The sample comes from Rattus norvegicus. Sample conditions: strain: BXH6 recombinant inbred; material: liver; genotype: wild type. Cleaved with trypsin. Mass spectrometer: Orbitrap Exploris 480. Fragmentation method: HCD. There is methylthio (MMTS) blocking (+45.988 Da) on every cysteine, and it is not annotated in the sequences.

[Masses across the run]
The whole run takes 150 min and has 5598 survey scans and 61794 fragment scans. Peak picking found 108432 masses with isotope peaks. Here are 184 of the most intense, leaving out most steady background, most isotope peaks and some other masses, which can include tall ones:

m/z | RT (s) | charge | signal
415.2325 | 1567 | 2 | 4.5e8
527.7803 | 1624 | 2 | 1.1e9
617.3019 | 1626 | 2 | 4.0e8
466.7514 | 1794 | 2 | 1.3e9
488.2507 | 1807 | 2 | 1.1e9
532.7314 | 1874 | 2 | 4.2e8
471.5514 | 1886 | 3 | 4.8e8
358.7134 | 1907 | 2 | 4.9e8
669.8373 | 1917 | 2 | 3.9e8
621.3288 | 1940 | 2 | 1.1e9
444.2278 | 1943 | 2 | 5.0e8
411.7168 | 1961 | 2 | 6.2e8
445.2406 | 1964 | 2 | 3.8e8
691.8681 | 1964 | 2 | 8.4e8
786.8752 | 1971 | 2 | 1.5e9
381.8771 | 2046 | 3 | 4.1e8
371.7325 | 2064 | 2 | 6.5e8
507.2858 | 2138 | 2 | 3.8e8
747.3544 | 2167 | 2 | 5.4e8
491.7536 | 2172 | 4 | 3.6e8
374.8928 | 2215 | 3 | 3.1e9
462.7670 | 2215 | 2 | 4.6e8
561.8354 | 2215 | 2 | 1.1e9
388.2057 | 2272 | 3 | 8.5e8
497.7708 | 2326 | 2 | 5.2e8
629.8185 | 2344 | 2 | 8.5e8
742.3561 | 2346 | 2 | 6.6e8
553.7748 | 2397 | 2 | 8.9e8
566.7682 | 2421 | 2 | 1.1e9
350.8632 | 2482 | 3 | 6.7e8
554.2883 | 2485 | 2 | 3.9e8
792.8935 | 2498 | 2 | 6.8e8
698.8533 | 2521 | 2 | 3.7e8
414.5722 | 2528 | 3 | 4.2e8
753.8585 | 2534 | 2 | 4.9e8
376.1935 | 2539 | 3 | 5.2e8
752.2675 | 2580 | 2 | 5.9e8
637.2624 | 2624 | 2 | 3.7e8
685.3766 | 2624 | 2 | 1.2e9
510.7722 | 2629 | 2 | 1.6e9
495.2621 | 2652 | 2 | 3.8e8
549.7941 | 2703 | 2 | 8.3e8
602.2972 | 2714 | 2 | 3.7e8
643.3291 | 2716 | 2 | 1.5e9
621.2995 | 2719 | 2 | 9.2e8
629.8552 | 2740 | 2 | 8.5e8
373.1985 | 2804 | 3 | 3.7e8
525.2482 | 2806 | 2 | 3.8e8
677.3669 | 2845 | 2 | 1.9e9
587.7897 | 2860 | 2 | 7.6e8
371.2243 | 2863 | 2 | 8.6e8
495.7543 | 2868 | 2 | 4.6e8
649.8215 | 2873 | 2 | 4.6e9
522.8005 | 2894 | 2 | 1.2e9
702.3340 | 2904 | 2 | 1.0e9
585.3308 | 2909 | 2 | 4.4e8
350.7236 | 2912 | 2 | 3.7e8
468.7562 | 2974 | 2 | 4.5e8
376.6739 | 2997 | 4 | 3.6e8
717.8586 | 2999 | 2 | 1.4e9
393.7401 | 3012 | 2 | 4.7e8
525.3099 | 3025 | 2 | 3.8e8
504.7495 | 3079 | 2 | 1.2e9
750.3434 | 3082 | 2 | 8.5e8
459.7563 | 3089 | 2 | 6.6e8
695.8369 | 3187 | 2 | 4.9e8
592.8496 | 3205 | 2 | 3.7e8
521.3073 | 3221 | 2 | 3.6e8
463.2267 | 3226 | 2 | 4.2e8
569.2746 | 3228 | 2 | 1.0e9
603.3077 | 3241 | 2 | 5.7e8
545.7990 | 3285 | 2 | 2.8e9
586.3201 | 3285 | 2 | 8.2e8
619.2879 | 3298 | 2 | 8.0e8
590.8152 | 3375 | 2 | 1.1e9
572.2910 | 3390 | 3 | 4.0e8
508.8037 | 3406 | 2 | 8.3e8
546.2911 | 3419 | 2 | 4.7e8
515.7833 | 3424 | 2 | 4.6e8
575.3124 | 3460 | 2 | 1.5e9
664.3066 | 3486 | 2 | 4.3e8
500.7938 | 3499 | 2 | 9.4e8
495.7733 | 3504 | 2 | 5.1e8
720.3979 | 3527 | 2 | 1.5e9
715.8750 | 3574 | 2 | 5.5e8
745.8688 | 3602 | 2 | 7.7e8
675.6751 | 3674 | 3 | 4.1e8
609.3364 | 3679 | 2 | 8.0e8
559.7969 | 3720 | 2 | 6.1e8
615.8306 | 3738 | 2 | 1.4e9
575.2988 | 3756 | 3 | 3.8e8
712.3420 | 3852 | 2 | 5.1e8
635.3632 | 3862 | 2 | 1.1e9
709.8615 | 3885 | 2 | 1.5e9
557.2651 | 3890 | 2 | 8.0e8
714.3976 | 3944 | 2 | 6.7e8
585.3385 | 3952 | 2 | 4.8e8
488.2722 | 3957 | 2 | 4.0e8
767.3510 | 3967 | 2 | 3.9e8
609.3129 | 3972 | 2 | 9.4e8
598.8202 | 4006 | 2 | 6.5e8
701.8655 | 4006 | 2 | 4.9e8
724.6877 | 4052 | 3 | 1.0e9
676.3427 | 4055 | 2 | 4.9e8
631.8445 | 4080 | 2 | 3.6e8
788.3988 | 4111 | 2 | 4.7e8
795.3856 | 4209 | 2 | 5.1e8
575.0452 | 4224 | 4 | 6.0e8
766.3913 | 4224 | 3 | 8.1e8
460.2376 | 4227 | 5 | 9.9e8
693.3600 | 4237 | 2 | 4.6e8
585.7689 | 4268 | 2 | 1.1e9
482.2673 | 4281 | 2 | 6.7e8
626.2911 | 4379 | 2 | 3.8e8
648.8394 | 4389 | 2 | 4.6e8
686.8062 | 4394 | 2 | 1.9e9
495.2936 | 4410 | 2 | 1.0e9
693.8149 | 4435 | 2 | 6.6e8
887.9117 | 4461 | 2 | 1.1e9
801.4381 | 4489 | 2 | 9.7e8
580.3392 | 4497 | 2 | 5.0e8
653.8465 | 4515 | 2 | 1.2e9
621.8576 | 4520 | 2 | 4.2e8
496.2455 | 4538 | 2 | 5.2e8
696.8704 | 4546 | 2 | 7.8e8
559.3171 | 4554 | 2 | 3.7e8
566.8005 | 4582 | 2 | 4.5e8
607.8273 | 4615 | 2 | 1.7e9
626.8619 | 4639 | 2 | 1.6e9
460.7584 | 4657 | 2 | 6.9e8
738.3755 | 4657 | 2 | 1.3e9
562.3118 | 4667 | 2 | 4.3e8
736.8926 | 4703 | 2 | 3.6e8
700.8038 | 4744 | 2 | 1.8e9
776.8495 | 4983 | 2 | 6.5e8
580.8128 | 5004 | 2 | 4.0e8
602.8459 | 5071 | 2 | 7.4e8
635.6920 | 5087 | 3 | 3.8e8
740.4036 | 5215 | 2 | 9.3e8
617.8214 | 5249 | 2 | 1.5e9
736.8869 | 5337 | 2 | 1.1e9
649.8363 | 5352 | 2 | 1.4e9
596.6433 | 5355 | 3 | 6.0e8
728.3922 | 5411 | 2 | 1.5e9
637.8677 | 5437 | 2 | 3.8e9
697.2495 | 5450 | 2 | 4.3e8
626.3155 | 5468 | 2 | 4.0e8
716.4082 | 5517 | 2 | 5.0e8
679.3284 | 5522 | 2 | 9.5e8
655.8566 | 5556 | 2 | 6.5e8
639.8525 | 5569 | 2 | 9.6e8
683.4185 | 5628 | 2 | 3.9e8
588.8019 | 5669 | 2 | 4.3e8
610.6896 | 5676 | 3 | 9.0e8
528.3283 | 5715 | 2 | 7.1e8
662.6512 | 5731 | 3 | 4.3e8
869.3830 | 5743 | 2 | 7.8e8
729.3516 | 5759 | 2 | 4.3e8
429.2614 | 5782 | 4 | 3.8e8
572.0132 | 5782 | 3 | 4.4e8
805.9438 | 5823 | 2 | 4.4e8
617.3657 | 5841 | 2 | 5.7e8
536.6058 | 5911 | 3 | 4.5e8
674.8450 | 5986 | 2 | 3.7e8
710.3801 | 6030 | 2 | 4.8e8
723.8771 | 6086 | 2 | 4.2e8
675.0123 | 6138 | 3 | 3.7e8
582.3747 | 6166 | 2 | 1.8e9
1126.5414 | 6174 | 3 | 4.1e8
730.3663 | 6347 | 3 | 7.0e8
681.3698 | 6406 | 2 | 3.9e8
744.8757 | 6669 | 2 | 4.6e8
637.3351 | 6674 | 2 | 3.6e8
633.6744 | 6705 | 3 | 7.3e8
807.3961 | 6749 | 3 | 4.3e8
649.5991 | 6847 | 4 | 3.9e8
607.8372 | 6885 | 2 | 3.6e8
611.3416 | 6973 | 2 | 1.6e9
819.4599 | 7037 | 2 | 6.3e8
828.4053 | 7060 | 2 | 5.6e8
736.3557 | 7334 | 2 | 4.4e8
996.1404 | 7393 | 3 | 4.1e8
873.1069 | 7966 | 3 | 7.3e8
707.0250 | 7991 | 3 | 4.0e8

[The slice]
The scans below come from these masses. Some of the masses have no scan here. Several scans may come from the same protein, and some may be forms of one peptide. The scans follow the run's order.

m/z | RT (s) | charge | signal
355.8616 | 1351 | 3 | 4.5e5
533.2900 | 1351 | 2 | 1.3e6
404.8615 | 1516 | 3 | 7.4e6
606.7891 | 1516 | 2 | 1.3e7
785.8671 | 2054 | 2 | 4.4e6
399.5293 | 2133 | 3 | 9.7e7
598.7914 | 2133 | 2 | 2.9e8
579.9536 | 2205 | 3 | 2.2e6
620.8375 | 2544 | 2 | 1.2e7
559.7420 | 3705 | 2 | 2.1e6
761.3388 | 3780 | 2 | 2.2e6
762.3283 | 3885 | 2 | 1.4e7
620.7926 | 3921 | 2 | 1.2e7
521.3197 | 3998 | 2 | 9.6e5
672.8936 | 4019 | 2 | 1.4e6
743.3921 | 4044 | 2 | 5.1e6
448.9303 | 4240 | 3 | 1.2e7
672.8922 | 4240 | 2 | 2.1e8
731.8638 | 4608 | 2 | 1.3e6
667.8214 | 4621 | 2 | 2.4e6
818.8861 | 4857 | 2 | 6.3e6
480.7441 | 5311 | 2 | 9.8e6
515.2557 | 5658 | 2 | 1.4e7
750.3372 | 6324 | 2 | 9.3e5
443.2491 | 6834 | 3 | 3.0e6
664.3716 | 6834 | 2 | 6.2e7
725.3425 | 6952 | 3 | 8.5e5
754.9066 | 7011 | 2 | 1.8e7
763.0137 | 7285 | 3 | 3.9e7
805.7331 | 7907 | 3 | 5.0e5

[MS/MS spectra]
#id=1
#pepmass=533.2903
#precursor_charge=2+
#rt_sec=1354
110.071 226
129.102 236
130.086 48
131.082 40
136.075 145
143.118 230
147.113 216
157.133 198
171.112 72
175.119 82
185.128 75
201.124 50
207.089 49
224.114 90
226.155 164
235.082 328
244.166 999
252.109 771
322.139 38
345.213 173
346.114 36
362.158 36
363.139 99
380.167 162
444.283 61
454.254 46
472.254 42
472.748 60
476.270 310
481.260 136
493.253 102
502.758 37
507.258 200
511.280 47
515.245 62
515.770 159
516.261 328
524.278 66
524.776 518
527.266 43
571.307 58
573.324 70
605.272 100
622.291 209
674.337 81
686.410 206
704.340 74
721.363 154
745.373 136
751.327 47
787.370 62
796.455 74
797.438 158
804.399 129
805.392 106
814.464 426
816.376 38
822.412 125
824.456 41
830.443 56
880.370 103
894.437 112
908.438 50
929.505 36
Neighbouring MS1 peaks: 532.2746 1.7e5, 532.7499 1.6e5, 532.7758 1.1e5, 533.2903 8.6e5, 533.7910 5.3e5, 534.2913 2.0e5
Putative IDs:
- NHQLEVTPK: 99%
From: Serine/threonine-protein kinase TAO3 (Taok3, Q53UA7)
Assigned peaks:
  147.113 y1 +K
  244.166 y2 +P
  345.213 y3 +T
  444.283 y4 +V
  573.324 y5 +E
  686.410 y6 +L
  814.464 y7 +Q
  476.270 y8^2 +H
  252.109 b2 +NH
  380.167 b3 +Q
  493.253 b4 +L
  622.291 b5 +E
  721.363 b6 +V
  822.412 b7 +T
  129.102 y1-18
  130.086 y1-17
  226.155 y2-18
  796.455 y7-18
  797.438 y7-17
  235.082 b2-17
  362.158 b3-18
  363.139 b3-17
  605.272 b5-17
  704.340 b6-17
  804.399 b7-18
  805.392 b7-17
  224.114 a2
  524.278 p-18^2
  524.776 p-17^2
  201.124 internal-VT
  110.071 immonium H

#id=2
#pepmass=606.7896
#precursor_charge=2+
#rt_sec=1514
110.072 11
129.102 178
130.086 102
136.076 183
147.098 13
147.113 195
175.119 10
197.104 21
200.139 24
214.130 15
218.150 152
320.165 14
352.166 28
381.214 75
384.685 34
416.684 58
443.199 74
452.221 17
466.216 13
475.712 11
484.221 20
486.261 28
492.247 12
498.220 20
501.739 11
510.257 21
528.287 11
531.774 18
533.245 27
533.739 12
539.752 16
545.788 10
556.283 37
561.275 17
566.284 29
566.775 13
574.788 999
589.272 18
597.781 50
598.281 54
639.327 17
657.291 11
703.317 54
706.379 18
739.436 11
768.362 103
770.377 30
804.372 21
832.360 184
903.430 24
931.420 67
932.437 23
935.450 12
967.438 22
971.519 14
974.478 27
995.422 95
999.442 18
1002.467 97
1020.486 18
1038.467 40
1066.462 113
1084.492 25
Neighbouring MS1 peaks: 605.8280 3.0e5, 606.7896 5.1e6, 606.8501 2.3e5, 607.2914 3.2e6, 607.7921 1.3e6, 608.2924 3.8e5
Putative IDs:
- GRNDLM(+15.99)EYAK: 99%
From: Argininosuccinate synthase (Ass1, P09034)
Assigned peaks:
  147.113 y1 +K
  218.150 y2 +A
  381.214 y3 +Y
  510.257 y4 +E
  657.291 y5 +M(+15.99)
  770.377 y6 +L
  999.442 y8 +ND
  214.130 b2 +GR
  443.199 b4 +ND
  556.283 b5 +L
  703.317 b6 +M(+15.99)
  352.166 b6^2
  832.360 b7 +E
  416.684 b7^2
  995.422 b8 +Y
  498.220 b8^2
  1066.462 b9 +A
  533.739 b9^2
  129.102 y1-18
  130.086 y1-17
  200.139 y2-18
  492.247 y4-18
  706.379 y6-64
  935.450 y8-64
  197.104 b2-17
  768.362 b7-64
  1002.467 b9-64
  528.287 a5
  804.372 a7
  1038.467 a9
  574.788 p-64^2
  597.781 p-18^2
  598.281 p-17^2
  136.076 immonium Y

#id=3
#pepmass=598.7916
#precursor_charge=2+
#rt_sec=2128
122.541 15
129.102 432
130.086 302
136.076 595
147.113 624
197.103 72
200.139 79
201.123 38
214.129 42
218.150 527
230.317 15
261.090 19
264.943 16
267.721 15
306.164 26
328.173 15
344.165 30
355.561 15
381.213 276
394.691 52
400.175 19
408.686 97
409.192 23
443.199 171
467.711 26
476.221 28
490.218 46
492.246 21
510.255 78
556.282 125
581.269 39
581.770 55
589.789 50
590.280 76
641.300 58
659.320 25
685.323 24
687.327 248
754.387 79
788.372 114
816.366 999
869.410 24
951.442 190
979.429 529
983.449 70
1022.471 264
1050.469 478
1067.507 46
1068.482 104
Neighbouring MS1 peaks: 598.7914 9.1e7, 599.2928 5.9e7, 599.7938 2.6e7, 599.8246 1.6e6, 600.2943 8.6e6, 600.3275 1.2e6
Against scan 2, this peptide measures about 16.00 Da lighter. Shared peaks include that scan's b2, b4, b5, y1, y2, y3 and y4. Shifted by that mass, divided by the ion's charge: scan 2's b6 to 687.327, b6^2 to 344.165, b7 to 816.366, b7^2 to 408.686, b8 to 979.429.
Putative IDs:
- GRNDLMEYAK: 99%
From: Argininosuccinate synthase (Ass1, P09034)
Assigned peaks:
  147.113 y1 +K
  218.150 y2 +A
  381.213 y3 +Y
  510.255 y4 +E
  641.300 y5 +M
  754.387 y6 +L
  869.410 y7 +D
  983.449 y8 +N
  214.129 b2 +GR
  328.173 b3 +N
  443.199 b4 +D
  556.282 b5 +L
  687.327 b6 +M
  344.165 b6^2
  816.366 b7 +E
  408.686 b7^2
  979.429 b8 +Y
  490.218 b8^2
  1050.469 b9 +A
  129.102 y1-18
  130.086 y1-17
  200.139 y2-18
  201.123 y2-17
  492.246 y4-18
  197.103 b2-17
  400.175 b7-17^2
  788.372 a7
  1022.471 a9
  589.789 p-18^2
  590.280 p-17^2
  261.090 internal-ME
  136.076 immonium Y

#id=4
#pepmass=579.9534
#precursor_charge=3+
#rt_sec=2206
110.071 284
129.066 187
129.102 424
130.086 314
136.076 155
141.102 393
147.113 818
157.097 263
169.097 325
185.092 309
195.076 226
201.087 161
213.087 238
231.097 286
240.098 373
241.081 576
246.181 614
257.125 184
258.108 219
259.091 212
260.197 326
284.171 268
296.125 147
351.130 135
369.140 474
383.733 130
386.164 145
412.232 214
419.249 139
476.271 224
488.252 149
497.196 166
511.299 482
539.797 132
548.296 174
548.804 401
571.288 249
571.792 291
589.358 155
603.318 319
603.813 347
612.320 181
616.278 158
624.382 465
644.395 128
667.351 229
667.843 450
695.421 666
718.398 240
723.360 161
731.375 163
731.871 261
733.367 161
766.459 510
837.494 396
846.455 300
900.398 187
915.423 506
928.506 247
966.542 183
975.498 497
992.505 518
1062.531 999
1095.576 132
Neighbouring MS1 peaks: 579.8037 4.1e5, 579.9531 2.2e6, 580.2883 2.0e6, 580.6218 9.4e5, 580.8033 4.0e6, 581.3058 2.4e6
Putative IDs:
- EEQQQEEAAALVQHK: 99%
From: WD repeat-containing protein 91 (Wdr91, B2RYI0)
Assigned peaks:
  147.113 y1 +K
  284.171 y2 +H
  412.232 y3 +Q
  511.299 y4 +V
  624.382 y5 +L
  695.421 y6 +A
  766.459 y7 +A
  383.733 y7^2
  837.494 y8 +A
  419.249 y8^2
  966.542 y9 +E
  1095.576 y10 +E
  548.296 y10^2
  612.320 y11^2 +Q
  259.091 b2 +EE
  129.102 y1-18
  130.086 y1-17
  603.318 y11-18^2
  603.813 y11-17^2
  667.351 y12-18^2
  667.843 y12-17^2
  731.375 y13-18^2
  731.871 y13-17^2
  241.081 b2-18
  369.140 b3-18
  497.196 b4-18
  231.097 a2
  201.087 internal-EA
  240.098 internal-EQ-18
  257.125 internal-QQ
  258.108 internal-EQ
  386.164 internal-EQQ
  110.071 immonium H

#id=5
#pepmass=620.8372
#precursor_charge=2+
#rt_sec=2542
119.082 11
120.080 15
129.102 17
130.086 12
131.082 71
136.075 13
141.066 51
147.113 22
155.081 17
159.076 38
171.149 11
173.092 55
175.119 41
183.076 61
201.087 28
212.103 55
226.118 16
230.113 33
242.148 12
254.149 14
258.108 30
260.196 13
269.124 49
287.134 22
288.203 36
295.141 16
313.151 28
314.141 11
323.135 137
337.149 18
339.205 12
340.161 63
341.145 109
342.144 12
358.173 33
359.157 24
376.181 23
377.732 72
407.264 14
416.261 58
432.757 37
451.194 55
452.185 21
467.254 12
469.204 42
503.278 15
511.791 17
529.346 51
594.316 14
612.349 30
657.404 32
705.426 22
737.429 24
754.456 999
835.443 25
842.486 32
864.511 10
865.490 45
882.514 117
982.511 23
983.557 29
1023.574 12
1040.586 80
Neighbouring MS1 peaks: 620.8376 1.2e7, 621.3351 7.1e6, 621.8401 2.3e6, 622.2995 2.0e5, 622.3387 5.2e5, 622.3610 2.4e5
Putative IDs:
- EAGTQPQLQIR: 99%
From: Hypoxia up-regulated protein 1 (Hyou1, Q63617)
Assigned peaks:
  175.119 y1 +R
  288.203 y2 +I
  416.261 y3 +Q
  529.346 y4 +L
  657.404 y5 +Q
  754.456 y6 +P
  377.732 y6^2
  882.514 y7 +Q
  983.557 y8 +T
  1040.586 y9 +G
  201.087 b2 +EA
  258.108 b3 +G
  359.157 b4 +T
  737.429 y6-17
  865.490 y7-17
  511.791 y9-18^2
  183.076 b2-18
  341.145 b4-18
  469.204 b5-18
  173.092 a2
  230.113 a3
  226.118 internal-QP
  242.148 internal-QL
  269.124 internal-GTQ-18
  287.134 internal-GTQ
  339.205 internal-PQL
  358.173 internal-AGTQ
Probable second peptide in the scan: GTLQHAQVFLK, 2+, precursor 621.36. Ions: y1 147.113, b2 159.076, y2 260.196, y3 407.264, y6 705.426, b8 835.443, y7 842.486, b9 982.511

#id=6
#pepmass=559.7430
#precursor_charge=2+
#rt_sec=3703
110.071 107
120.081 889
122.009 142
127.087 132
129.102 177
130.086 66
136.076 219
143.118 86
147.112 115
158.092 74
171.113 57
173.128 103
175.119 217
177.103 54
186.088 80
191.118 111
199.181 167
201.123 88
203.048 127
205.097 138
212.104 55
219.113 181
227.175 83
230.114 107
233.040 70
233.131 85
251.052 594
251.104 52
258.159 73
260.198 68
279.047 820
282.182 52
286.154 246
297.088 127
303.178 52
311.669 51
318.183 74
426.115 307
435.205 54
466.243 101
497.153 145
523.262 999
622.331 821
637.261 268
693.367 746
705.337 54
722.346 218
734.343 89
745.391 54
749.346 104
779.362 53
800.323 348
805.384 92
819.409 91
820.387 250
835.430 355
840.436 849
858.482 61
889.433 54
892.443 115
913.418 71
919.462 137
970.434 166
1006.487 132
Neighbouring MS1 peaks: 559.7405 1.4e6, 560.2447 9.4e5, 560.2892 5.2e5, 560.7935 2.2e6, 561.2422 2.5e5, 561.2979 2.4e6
Putative IDs:
- CEFAVGYQR: 99%
From: Leucine--tRNA ligase, cytoplasmic (Lars1, Q5PPJ6)
Assigned peaks:
  175.119 y1 +R
  303.178 y2 +Q
  466.243 y3 +Y
  523.262 y4 +G
  622.331 y5 +V
  311.669 y5^2
  693.367 y6 +A
  840.436 y7 +F
  279.047 b2 +CE
  426.115 b3 +F
  497.153 b4 +A
  158.092 y1-17
  286.154 y2-17
  122.009 a1
  251.052 a2
  143.118 internal-AV-28
  171.113 internal-AV
  191.118 internal-FA-28
  219.113 internal-FA
  318.183 internal-FAV
  120.081 immonium F
  136.076 immonium Y

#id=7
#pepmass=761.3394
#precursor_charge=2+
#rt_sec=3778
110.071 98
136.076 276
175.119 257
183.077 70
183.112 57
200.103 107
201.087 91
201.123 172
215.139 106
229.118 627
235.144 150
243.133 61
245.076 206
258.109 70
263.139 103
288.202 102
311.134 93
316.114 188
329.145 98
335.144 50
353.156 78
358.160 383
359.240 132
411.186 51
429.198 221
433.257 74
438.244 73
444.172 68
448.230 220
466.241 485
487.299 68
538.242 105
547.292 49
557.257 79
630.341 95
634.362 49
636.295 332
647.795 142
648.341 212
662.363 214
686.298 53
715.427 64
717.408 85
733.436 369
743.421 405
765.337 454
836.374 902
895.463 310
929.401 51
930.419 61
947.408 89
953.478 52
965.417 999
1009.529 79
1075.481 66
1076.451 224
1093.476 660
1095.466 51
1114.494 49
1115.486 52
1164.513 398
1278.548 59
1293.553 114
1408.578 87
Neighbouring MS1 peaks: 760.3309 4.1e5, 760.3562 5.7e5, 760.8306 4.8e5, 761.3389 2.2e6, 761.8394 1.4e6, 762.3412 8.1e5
Putative IDs:
- LDEAQEAECQALR: 99%
From: Serine/threonine-protein kinase TAO3 (Taok3, Q53UA7)
Assigned peaks:
  175.119 y1 +R
  288.202 y2 +L
  359.240 y3 +A
  487.299 y4 +Q
  636.295 y5 +C
  765.337 y6 +E
  836.374 y7 +A
  965.417 y8 +E
  1093.476 y9 +Q
  1164.513 y10 +A
  1293.553 y11 +E
  1408.578 y12 +D
  229.118 b2 +LD
  358.160 b3 +E
  429.198 b4 +A
  557.257 b5 +Q
  686.298 b6 +E
  947.408 y8-18
  1076.451 y9-17
  538.242 y9-18^2
  411.186 b4-18
  201.123 a2
  183.077 internal-EA-18
  200.103 internal-AQ
  201.087 internal-EA
  245.076 internal-DE
  258.109 internal-QE
  311.134 internal-EAQ-18
  316.114 internal-DEA
  329.145 internal-EAQ
  444.172 internal-DEAQ

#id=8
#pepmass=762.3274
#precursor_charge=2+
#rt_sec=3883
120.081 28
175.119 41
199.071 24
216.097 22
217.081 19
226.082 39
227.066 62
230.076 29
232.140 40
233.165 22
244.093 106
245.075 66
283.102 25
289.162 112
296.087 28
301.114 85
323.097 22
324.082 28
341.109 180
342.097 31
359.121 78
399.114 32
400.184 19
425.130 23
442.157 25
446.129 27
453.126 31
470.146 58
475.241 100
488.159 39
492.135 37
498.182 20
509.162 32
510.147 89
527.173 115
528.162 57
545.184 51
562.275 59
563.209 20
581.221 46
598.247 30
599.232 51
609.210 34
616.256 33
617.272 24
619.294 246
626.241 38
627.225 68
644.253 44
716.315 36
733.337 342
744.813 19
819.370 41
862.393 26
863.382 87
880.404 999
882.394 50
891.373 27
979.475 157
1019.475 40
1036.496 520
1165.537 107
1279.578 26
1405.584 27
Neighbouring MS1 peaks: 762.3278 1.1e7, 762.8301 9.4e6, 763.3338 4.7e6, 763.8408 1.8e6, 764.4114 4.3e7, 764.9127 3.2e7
Putative IDs:
- EDNEGVFNGSWGGR: 99%
From: Alpha-aminoadipic semialdehyde dehydrogenase (Aldh7a1, Q64057)
Assigned peaks:
  175.119 y1 +R
  232.140 y2 +G
  289.162 y3 +G
  475.241 y4 +W
  562.275 y5 +S
  619.294 y6 +G
  733.337 y7 +N
  880.404 y8 +F
  979.475 y9 +V
  1036.496 y10 +G
  1165.537 y11 +E
  1279.578 y12 +N
  245.075 b2 +ED
  359.121 b3 +N
  488.159 b4 +E
  545.184 b5 +G
  644.253 b6 +V
  716.315 y7-17
  862.393 y8-18
  863.382 y8-17
  1019.475 y10-17
  227.066 b2-18
  341.109 b3-18
  342.097 b3-17
  527.173 b5-18
  528.162 b5-17
  626.241 b6-18
  627.225 b6-17
  217.081 a2
  616.256 a6
  216.097 internal-NE-28
  226.082 internal-NE-18
  230.076 internal-DN
  244.093 internal-NE
  283.102 internal-NEG-18
  301.114 internal-NEG
  400.184 internal-NEGV
  120.081 immonium F

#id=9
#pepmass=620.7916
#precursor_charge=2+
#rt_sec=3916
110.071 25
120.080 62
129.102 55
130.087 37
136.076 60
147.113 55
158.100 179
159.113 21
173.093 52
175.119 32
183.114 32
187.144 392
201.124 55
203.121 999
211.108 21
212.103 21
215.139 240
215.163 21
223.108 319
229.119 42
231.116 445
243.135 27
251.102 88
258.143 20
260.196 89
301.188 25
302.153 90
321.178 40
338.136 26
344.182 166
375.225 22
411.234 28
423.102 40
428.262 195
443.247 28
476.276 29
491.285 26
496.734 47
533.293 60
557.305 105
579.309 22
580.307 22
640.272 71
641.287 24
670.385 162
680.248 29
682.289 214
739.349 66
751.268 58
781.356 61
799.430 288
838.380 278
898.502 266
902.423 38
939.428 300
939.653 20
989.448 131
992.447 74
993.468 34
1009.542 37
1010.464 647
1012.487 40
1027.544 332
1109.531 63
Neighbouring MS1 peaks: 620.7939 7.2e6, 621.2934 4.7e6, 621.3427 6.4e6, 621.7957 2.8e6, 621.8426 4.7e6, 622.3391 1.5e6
Putative IDs:
- MVATGVCGTDIK: 99%
From: Alcohol dehydrogenase 6 (Adh6, Q5XI95)
Assigned peaks:
  147.113 y1 +K
  260.196 y2 +I
  375.225 y3 +D
  476.276 y4 +T
  533.293 y5 +G
  682.289 y6 +C
  781.356 y7 +V
  838.380 y8 +G
  939.428 y9 +T
  1010.464 y10 +A
  1109.531 y11 +V
  231.116 b2 +MV
  302.153 b3 +A
  129.102 y1-18
  130.087 y1-17
  992.447 y10-18
  496.734 y10-18^2
  203.121 a2
  173.093 internal-AT
  201.124 internal-DI-28
  229.119 internal-DI
  258.143 internal-TGV
  423.102 internal-CGTD
Probable second peptide in the scan: TLEVEIEPGVR, 2+, precursor 621.34. Ions: y1 175.119, b2 215.139, b3 344.182, y4 428.262, b4 443.247, y5 557.305, y6 670.385, y7 799.430, y8 898.502, y9 1027.544

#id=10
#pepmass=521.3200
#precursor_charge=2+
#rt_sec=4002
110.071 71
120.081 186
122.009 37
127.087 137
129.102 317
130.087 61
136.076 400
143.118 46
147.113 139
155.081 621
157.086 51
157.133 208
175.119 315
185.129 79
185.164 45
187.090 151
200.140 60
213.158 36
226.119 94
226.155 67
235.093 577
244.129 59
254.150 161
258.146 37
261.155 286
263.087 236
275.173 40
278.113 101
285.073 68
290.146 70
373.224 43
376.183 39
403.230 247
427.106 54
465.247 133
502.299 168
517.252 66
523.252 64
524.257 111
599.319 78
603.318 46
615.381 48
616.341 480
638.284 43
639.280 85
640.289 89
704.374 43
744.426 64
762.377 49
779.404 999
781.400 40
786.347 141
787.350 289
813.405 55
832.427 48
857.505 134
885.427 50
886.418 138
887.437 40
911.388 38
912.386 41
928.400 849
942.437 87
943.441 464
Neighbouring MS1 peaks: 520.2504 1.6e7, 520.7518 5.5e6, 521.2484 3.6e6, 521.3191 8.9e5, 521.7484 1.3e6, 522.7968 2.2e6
Putative IDs:
- AIIENLIQK: 75%
From: Carboxypeptidase D (Cpd, Q9JHW1), if the peptide is right
Assigned peaks:
  147.113 y1 +K
  275.173 y2 +Q
  615.381 y5 +NLI
  744.426 y6 +E
  857.505 y7 +I
  185.129 b2 +AI
  129.102 y1-18
  130.087 y1-17
  258.146 y2-17
  157.133 a2

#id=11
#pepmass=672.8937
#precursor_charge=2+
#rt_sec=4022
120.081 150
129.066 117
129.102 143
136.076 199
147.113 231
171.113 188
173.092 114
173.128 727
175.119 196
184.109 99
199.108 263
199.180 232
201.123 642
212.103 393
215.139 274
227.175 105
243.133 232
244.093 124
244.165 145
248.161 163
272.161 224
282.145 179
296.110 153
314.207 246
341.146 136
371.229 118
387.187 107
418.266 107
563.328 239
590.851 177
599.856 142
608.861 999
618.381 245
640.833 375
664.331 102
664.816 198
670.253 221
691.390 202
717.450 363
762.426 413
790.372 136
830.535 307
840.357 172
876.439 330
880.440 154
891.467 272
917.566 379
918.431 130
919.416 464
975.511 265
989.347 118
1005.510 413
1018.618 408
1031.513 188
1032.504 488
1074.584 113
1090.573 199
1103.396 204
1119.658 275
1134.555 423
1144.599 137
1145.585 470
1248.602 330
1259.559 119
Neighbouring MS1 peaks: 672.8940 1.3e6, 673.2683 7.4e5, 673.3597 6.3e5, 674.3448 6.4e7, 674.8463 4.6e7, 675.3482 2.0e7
Putative IDs:
- GAPTTSLVSIAVTK: 99%
From: Alpha-aminoadipic semialdehyde dehydrogenase (Aldh7a1, Q64057)
Assigned peaks:
  147.113 y1 +K
  248.161 y2 +T
  418.266 y4 +AV
  618.381 y6 +SI
  717.450 y7 +V
  830.535 y8 +L
  917.566 y9 +S
  1018.618 y10 +T
  1119.658 y11 +T
  608.861 y12^2 +P
  129.066 b2 +GA
  129.102 y1-18
  599.856 y12-18^2
  272.161 internal-SIA
  371.229 internal-VSIA
  387.187 internal-PTTS

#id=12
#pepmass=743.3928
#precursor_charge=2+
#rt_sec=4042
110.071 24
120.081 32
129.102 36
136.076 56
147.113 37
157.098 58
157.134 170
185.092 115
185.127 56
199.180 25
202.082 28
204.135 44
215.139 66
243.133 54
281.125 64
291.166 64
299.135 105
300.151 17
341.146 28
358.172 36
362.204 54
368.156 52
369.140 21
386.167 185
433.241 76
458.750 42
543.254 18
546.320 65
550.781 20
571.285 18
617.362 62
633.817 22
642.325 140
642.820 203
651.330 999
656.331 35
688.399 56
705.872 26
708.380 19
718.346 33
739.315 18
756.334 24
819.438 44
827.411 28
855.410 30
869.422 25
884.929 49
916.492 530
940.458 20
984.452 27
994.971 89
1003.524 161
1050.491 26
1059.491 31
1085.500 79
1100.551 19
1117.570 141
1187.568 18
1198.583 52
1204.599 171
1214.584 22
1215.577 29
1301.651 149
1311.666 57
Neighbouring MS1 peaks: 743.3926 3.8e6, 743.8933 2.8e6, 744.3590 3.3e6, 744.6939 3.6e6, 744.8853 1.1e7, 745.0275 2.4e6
Putative IDs:
- ALPSNSPMAALAASGK: 99%
From: Vesicle-associated membrane protein-associated protein B (Vapb, Q9Z269)
Assigned peaks:
  147.113 y1 +K
  204.135 y2 +G
  291.166 y3 +S
  362.204 y4 +A
  433.241 y5 +A
  546.320 y6 +L
  617.362 y7 +A
  688.399 y8 +A
  819.438 y9 +M
  916.492 y10 +P
  458.750 y10^2
  1003.524 y11 +S
  1117.570 y12 +N
  1204.599 y13 +S
  1301.651 y14 +P
  651.330 y14^2
  185.127 b2 +AL
  869.422 b9
  940.458 b10 +A
  129.102 y1-18
  1100.551 y12-17
  1187.568 y13-17
  642.325 y14-18^2
  642.820 y14-17^2
  157.134 a2
  157.098 internal-PS-28
  185.092 internal-PS
  202.082 internal-SN
  281.125 internal-PSN-18
  299.135 internal-PSN
  386.167 internal-PSNS

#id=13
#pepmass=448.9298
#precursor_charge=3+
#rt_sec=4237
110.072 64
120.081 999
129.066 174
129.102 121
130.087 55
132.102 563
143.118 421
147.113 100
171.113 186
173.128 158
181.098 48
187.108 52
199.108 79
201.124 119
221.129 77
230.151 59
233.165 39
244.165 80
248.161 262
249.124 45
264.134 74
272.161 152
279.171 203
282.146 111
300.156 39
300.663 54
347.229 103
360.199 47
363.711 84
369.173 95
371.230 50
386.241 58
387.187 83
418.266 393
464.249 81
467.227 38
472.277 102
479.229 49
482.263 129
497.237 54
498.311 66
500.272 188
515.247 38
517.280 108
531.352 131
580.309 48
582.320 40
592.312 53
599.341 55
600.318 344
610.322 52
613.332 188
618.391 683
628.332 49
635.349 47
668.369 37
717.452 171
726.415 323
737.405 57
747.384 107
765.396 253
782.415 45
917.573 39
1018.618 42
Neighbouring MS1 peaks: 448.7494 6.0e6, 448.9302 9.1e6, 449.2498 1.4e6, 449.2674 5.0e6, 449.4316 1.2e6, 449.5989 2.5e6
Same neutral mass as scan 11, at another charge, but 4 min later. Shared peaks include scan 11's b2, y1, y2, y4, y7, y9 and y10.
Putative IDs:
- GAPTTSLVSIAVTK: 99%
From: Alpha-aminoadipic semialdehyde dehydrogenase (Aldh7a1, Q64057)
Assigned peaks:
  147.113 y1 +K
  248.161 y2 +T
  347.229 y3 +V
  418.266 y4 +A
  531.352 y5 +I
  717.452 y7 +VS
  917.573 y9 +SL
  1018.618 y10 +T
  129.066 b2 +GA
  515.247 b6
  628.332 b7 +L
  129.102 y1-18
  130.087 y1-17
  230.151 y2-18
  201.124 y4-17^2
  497.237 b6-18
  610.322 b7-18
  272.161 internal-SIA
  282.146 internal-PTT-18
  300.156 internal-PTT
  371.230 internal-VSIA
  387.187 internal-PTTS
  500.272 internal-PTTSL
  599.341 internal-PTTSLV

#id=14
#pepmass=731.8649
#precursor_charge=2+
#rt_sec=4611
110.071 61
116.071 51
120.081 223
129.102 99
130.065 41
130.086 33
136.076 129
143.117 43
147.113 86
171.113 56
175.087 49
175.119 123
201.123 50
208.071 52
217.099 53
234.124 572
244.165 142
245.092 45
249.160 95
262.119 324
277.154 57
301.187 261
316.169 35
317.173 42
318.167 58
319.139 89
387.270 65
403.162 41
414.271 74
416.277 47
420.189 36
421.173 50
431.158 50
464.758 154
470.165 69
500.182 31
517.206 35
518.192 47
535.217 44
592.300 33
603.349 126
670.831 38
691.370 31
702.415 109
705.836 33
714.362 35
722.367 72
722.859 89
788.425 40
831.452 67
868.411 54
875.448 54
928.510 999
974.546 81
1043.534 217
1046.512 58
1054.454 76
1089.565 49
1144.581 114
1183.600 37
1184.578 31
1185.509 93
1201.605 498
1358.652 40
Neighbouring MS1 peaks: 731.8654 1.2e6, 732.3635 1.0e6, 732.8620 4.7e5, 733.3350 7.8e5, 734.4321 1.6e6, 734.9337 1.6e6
Putative IDs:
- NFGTDPEVTDLVR: 99%
From: Carboxypeptidase D (Cpd, Q9JHW1)
Assigned peaks:
  175.119 y1 +R
  387.270 y3 +LV
  603.349 y5 +TD
  702.415 y6 +V
  831.452 y7 +E
  928.510 y8 +P
  464.758 y8^2
  1043.534 y9 +D
  1144.581 y10 +T
  1201.605 y11 +G
  262.119 b2 +NF
  319.139 b3 +G
  420.189 b4 +T
  535.217 b5 +D
  1183.600 y11-18
  1184.578 y11-17
  592.300 y11-18^2
  245.092 b2-17
  403.162 b4-17
  517.206 b5-18
  518.192 b5-17
  234.124 a2
  722.859 p-18^2
  201.123 internal-VT
  421.173 internal-FGTD
  120.081 immonium F

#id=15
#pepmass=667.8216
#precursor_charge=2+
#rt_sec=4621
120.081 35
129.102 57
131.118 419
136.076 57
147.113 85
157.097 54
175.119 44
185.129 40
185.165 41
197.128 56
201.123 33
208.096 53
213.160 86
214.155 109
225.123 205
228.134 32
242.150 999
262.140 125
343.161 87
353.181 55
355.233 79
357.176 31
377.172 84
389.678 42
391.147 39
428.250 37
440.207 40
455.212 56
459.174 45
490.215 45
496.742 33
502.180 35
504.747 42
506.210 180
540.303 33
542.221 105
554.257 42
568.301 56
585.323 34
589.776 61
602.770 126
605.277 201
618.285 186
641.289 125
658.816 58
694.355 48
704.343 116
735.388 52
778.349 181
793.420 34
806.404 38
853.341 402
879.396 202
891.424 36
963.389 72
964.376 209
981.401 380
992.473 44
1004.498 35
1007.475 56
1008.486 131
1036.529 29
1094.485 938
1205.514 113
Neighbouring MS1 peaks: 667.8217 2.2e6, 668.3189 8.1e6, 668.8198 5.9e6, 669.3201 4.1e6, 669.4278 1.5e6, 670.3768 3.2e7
Putative IDs:
- VGADLTHVFCAR: 99%
From: ATP-dependent (S)-NAD(P)H-hydrate dehydratase (Naxd, D4AAT7)
Assigned peaks:
  175.119 y1 +R
  542.221 y4 +FCA
  641.289 y5 +V
  778.349 y6 +H
  389.678 y6^2
  879.396 y7 +T
  992.473 y8 +L
  496.742 y8^2
  554.257 y9^2 +D
  589.776 y10^2 +A
  618.285 y11^2 +G
  157.097 b2 +VG
  228.134 b3 +A
  343.161 b4 +D
  694.355 b7 +LTH
  793.420 b8 +V
  129.102 a2
  658.816 p-18^2
  120.081 immonium F
Probable second peptide in the scan: LQIQCVVEDDK, 2+, precursor 668.32. Ions: y1 147.113, b2 242.150, y2 262.140, b3 355.233, y4 506.210, y5 605.277, y6 704.343, y7 853.341, y8 981.401, y9 1094.485

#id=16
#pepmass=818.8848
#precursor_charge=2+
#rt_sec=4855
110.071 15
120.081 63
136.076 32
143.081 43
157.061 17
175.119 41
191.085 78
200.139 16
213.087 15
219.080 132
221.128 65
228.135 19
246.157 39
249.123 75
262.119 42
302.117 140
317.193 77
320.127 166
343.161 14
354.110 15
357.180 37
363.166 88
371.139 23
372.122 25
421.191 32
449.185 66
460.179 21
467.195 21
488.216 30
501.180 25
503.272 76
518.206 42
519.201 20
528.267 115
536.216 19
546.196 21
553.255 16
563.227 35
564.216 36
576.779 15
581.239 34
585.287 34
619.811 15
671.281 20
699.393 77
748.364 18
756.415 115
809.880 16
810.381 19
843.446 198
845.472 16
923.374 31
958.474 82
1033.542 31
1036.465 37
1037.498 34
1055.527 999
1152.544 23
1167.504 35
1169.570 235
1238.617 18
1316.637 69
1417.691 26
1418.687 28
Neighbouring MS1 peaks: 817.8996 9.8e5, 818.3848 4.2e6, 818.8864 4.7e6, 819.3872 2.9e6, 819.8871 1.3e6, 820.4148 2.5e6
Putative IDs:
- SMTFNPDSGPVWAAR at M+1: 90%
From: Cytochrome P450 1A2 (Cyp1a2, P04799)
Assigned peaks:
  175.119 y1 +R
  246.157 y2 +A
  317.193 y3 +A
  503.272 y4 +W
  699.393 y6 +PV
  756.415 y7 +G
  843.446 y8 +S
  958.474 y9 +D
  1055.527 y10 +P
  528.267 y10^2
  1169.570 y11 +N
  585.287 y11^2
  1316.637 y12 +F
  1417.691 y13 +T
  219.080 b2 +SM
  320.127 b3 +T
  467.195 b4 +F
  581.239 b5 +N
  1152.544 y11-17
  576.779 y11-17^2
  302.117 b3-18
  449.185 b4-18
  563.227 b5-18
  564.216 b5-17
  191.085 a2
  143.081 internal-AA
  213.087 internal-PD
  221.128 internal-TF-28
  249.123 internal-TF
  262.119 internal-FN
  363.166 internal-TFN
  120.081 immonium F
  1418.687 y13 isotope

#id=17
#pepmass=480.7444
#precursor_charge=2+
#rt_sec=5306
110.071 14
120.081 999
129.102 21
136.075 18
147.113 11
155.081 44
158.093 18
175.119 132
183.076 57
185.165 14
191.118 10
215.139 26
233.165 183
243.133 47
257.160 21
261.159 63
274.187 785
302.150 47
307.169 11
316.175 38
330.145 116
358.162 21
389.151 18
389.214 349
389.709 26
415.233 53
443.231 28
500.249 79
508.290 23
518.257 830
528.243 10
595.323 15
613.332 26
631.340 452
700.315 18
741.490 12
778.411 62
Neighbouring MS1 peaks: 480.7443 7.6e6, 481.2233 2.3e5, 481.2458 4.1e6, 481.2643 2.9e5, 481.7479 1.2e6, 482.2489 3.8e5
Putative IDs:
- (-17.03)-QAFLEDVR: 99%
From: 6-phosphogluconate dehydrogenase, decarboxylating (Pgd, P85968)
Assigned peaks:
  175.119 y1 +R
  274.187 y2 +V
  389.214 y3 +D
  518.257 y4 +E
  631.340 y5 +L
  316.175 y5^2
  778.411 y6 +F
  389.709 y6^2
  183.076 b2 +(-17.03)-QA
  330.145 b3 +F
  443.231 b4 +L
  158.093 y1-17
  257.160 y2-17
  500.249 y4-18
  613.332 y5-18
  307.169 y5-18^2
  155.081 a2
  302.150 a3
  415.233 a4
  215.139 internal-LE-28
  233.165 internal-FL-28
  243.133 internal-LE
  261.159 internal-FL
  358.162 internal-LED
  120.081 immonium F

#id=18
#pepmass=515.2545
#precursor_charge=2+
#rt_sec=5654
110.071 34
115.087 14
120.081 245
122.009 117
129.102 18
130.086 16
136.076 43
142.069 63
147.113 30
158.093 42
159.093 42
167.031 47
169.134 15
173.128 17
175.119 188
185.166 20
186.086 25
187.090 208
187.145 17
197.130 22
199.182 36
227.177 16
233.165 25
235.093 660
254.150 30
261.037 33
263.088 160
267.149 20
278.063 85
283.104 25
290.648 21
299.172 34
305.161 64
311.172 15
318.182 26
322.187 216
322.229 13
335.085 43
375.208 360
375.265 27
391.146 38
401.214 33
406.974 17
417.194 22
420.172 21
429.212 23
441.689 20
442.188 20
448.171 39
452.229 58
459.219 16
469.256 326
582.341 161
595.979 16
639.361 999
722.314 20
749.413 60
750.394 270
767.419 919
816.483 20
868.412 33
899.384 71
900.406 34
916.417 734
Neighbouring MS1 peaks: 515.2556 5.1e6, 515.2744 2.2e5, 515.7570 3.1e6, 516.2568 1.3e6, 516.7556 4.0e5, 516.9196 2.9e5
Putative IDs:
- LCQGLFFR: 99%
From: Hypoxia up-regulated protein 1 (Hyou1, Q63617)
Assigned peaks:
  175.119 y1 +R
  322.187 y2 +F
  469.256 y3 +F
  582.341 y4 +L
  639.361 y5 +G
  767.419 y6 +Q
  916.417 y7 +C
  263.088 b2 +LC
  391.146 b3 +Q
  448.171 b4 +G
  158.093 y1-17
  305.161 y2-17
  452.229 y3-17
  750.394 y6-17
  899.384 y7-17
  235.093 a2
  420.172 a4
  186.086 internal-QG
  278.063 internal-CQ
  299.172 internal-QGL
  318.182 internal-GLF
  335.085 internal-CQG
  120.081 immonium F

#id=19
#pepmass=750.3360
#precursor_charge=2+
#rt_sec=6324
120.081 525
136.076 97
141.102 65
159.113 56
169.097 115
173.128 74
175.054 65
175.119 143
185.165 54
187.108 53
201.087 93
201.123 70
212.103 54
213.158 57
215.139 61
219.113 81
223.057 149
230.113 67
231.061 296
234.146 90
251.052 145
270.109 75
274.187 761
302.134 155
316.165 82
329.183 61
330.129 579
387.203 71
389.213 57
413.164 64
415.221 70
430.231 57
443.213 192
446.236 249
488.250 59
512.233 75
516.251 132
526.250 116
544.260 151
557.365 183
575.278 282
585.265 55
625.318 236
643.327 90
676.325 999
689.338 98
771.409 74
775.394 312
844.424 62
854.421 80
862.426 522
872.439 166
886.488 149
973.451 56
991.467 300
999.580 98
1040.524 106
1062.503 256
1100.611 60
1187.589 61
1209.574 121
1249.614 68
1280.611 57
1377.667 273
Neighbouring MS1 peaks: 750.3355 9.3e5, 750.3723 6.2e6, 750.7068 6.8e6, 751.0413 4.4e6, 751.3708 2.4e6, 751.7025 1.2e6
Putative IDs:
- TCCTLDDVPLISK: 90%
From: Transmembrane protein 150A (Tmem150a, Q9QZE9)
Assigned peaks:
  234.146 y2 +SK
  557.365 y5 +PLI
  886.488 y8 +DDV
  999.580 y9 +L
  1100.611 y10 +T
  1249.614 y11 +C
  625.318 y11^2
  251.052 b2 +TC
  223.057 a2

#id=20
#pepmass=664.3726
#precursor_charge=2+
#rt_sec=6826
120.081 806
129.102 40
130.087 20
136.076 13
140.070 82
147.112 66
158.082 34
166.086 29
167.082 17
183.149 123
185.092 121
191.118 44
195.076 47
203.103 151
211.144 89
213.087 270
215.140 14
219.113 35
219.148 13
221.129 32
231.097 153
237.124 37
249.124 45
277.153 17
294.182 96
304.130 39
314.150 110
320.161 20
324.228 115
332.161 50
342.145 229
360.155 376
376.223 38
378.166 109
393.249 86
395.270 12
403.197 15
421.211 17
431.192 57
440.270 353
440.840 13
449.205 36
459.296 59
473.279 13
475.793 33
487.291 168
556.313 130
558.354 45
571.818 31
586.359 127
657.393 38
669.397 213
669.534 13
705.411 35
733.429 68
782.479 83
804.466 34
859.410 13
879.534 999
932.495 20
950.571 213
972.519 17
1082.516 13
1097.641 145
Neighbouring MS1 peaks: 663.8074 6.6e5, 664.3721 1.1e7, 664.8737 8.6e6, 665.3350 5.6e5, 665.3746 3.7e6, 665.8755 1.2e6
Putative IDs:
- ETFAPILYVFK: 99%
From: Alpha-aminoadipic semialdehyde dehydrogenase (Aldh7a1, Q64057)
Assigned peaks:
  147.112 y1 +K
  294.182 y2 +F
  393.249 y3 +V
  556.313 y4 +Y
  669.397 y5 +L
  782.479 y6 +I
  879.534 y7 +P
  440.270 y7^2
  950.571 y8 +A
  475.793 y8^2
  1097.641 y9 +F
  231.097 b2 +ET
  378.166 b3 +F
  449.205 b4 +A
  129.102 y1-18
  130.087 y1-17
  277.153 y2-17
  376.223 y3-17
  213.087 b2-18
  360.155 b3-18
  431.192 b4-18
  203.103 a2
  421.211 a4
  183.149 internal-PI-28
  191.118 internal-FA-28
  211.144 internal-PI
  219.113 internal-FA
  221.129 internal-TF-28
  249.124 internal-TF
  320.161 internal-TFA
  324.228 internal-PIL
  487.291 internal-PILY
  586.359 internal-PILYV
  733.429 internal-PILYVF
  120.081 immonium F
  136.076 immonium Y

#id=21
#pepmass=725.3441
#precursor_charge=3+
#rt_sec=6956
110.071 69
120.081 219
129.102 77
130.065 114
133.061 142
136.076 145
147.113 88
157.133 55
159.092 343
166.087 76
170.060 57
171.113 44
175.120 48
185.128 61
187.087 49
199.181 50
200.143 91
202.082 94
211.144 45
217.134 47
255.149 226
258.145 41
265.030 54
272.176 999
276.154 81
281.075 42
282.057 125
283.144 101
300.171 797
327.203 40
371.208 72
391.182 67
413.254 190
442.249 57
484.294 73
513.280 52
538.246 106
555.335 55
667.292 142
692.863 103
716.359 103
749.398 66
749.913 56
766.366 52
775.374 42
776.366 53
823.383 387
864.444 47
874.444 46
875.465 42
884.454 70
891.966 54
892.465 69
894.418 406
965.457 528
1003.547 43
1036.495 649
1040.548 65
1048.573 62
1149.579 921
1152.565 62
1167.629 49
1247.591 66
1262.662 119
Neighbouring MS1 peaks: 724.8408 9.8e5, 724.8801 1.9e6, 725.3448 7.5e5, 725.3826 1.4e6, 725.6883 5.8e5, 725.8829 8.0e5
Putative IDs:
- CGGQGDLLSGSLGVMAHWALR: 90%
From: ATP-dependent (S)-NAD(P)H-hydrate dehydratase (Naxd, D4AAT7)
Assigned peaks:
  175.120 y1 +R
  884.454 y7
  1040.548 y9 +GV
  692.863 y13^2
  749.398 y14^2 +L
  891.966 y17^2 +GDL
  110.071 immonium H
  159.092 immonium W
  892.465 y17^2 isotope
Probable second peptide in the scan: WLLAAAGVEFDEK, 2+, precursor 724.88. Ions: y1 147.113, y2 276.154, b2 300.171, y3 391.182, b3 413.254, b4 484.294, y4 538.246, y5 667.292, y6 766.366, y7 823.383, y8 894.418, y9 965.457, y10 1036.495, y11 1149.579, y12 1262.662

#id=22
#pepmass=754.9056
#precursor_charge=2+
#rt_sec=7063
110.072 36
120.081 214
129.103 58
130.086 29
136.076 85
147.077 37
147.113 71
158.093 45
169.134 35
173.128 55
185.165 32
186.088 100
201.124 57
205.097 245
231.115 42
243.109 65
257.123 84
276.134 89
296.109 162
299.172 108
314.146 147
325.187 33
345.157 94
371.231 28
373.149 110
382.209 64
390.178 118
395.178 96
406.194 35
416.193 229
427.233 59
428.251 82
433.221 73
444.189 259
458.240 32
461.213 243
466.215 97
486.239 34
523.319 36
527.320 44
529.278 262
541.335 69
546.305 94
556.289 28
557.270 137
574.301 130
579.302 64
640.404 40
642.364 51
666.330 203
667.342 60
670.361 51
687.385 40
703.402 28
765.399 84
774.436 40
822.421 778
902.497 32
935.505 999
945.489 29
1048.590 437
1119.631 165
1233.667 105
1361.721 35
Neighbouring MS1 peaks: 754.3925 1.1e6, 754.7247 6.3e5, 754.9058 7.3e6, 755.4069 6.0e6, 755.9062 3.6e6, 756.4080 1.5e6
Putative IDs:
- FGANAILGVSLAVCK: 99%
From: Alpha-enolase (Eno1, P04764) (or a close relative)
Assigned peaks:
  147.113 y1 +K
  296.109 y2 +C
  395.178 y3 +V
  466.215 y4 +A
  579.302 y5 +L
  666.330 y6 +S
  765.399 y7 +V
  822.421 y8 +G
  935.505 y9 +L
  1048.590 y10 +I
  1119.631 y11 +A
  1233.667 y12 +N
  1361.721 y14 +GA
  205.097 b2 +FG
  276.134 b3 +A
  390.178 b4 +N
  461.213 b5 +A
  574.301 b6 +I
  687.385 b7 +L
  129.103 y1-18
  130.086 y1-17
  373.149 b4-17
  444.189 b5-17
  556.289 b6-18
  557.270 b6-17
  670.361 b7-17
  433.221 a5
  546.305 a6
  158.093 internal-AN-28
  173.128 internal-SL-28
  186.088 internal-AN
  201.124 internal-SL
  243.109 internal-GAN
  257.123 internal-ANA
  299.172 internal-NAI
  314.146 internal-GANA
  371.231 internal-VSLA
  120.081 immonium F

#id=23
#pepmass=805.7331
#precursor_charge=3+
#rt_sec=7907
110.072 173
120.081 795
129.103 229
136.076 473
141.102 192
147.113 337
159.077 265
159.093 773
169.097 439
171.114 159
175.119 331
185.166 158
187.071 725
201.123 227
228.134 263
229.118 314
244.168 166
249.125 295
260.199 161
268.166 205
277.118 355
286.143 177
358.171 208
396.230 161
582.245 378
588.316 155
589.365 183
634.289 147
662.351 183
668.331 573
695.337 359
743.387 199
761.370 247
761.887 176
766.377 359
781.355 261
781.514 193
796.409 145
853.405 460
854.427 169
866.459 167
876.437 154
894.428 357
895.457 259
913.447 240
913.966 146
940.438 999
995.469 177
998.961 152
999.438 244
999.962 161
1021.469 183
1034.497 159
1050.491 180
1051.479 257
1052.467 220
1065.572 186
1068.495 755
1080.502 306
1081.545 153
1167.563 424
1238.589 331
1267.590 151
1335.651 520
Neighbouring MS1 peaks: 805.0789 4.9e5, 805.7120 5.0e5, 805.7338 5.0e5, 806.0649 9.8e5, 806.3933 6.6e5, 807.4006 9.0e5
Putative IDs:
- EFVEEFIWPAVQSSALYEDR: 90%
From: Argininosuccinate synthase (Ass1, P09034)
Assigned peaks:
  175.119 y1 +R
  695.337 y5
  766.377 y6 +A
  853.405 y7 +S
  940.438 y8 +S
  1068.495 y9 +Q
  1167.563 y10 +V
  1335.651 y12 +PA
  668.331 y12^2
  761.370 y13^2 +W
  277.118 b2 +EF
  894.428 b7
  1080.502 b8 +W
  1050.491 y9-18
  249.125 a2
  141.102 internal-PA-28
  159.077 internal-SA
  169.097 internal-PA
  171.114 internal-AV
  201.123 internal-VE-28
  228.134 internal-VQ
  229.118 internal-VE
  268.166 internal-PAV
  120.081 immonium F
  136.076 immonium Y
  159.093 immonium W

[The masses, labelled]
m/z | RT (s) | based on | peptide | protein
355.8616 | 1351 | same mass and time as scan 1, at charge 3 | NHQLEVTPK | Taok3
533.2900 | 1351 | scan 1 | NHQLEVTPK | Taok3
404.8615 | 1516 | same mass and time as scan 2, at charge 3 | GRNDLM(+15.99)EYAK | Ass1
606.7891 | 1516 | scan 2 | GRNDLM(+15.99)EYAK | Ass1
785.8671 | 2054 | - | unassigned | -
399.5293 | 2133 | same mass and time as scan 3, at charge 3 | GRNDLMEYAK | Ass1
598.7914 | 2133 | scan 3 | GRNDLMEYAK | Ass1
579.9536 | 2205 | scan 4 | EEQQQEEAAALVQHK | Wdr91
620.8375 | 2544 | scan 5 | EAGTQPQLQIR | Hyou1
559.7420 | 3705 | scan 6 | CEFAVGYQR | Lars1
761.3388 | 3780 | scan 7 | LDEAQEAECQALR | Taok3
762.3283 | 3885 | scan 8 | EDNEGVFNGSWGGR | Aldh7a1
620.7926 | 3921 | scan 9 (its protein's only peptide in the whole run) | MVATGVCGTDIK | Adh6 (rests on one peptide)
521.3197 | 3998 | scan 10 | AIIENLIQK (uncertain) | Cpd, if the peptide is right
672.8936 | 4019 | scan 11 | GAPTTSLVSIAVTK | Aldh7a1
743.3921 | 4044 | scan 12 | ALPSNSPMAALAASGK | Vapb
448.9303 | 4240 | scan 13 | GAPTTSLVSIAVTK | Aldh7a1
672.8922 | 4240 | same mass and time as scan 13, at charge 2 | GAPTTSLVSIAVTK | Aldh7a1
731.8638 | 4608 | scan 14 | NFGTDPEVTDLVR | Cpd
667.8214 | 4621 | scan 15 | VGADLTHVFCAR | Naxd
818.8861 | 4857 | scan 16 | SMTFNPDSGPVWAAR at M+1 | Cyp1a2
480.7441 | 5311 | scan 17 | (-17.03)-QAFLEDVR | Pgd
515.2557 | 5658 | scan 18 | LCQGLFFR | Hyou1
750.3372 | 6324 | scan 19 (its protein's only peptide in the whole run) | TCCTLDDVPLISK | Tmem150a (rests on one peptide)
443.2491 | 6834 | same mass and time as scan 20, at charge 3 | ETFAPILYVFK | Aldh7a1
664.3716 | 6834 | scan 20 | ETFAPILYVFK | Aldh7a1
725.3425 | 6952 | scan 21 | CGGQGDLLSGSLGVMAHWALR | Naxd
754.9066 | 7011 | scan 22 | FGANAILGVSLAVCK | Eno1 (or a close relative)
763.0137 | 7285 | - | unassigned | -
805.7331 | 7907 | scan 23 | EFVEEFIWPAVQSSALYEDR | Ass1

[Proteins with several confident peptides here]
- Scans 1 and 7: 2 peptides of Serine/threonine-protein kinase TAO3 (Taok3, Q53UA7). These scans cover residues 739-747 and 787-799 of its 898 residues.
- Scans 2, 3 and 23: 2 peptides of Argininosuccinate synthase (Ass1, P09034). These scans cover residues 67-86 and 156-165 of its 412 residues.
- Scans 5 and 18: 2 peptides of Hypoxia up-regulated protein 1 (Hyou1, Q63617). These scans cover residues 252-262 and 804-811 of its 999 residues.
- Scans 8, 11, 13 and 20: 3 peptides of Alpha-aminoadipic semialdehyde dehydrogenase (Aldh7a1, Q64057). These scans cover residues 49-62, 219-232 and 427-437 of its 539 residues.
- Scans 15 and 21: 2 peptides of ATP-dependent (S)-NAD(P)H-hydrate dehydratase (Naxd, D4AAT7). These scans cover residues 95-106 and 266-286 of its 343 residues.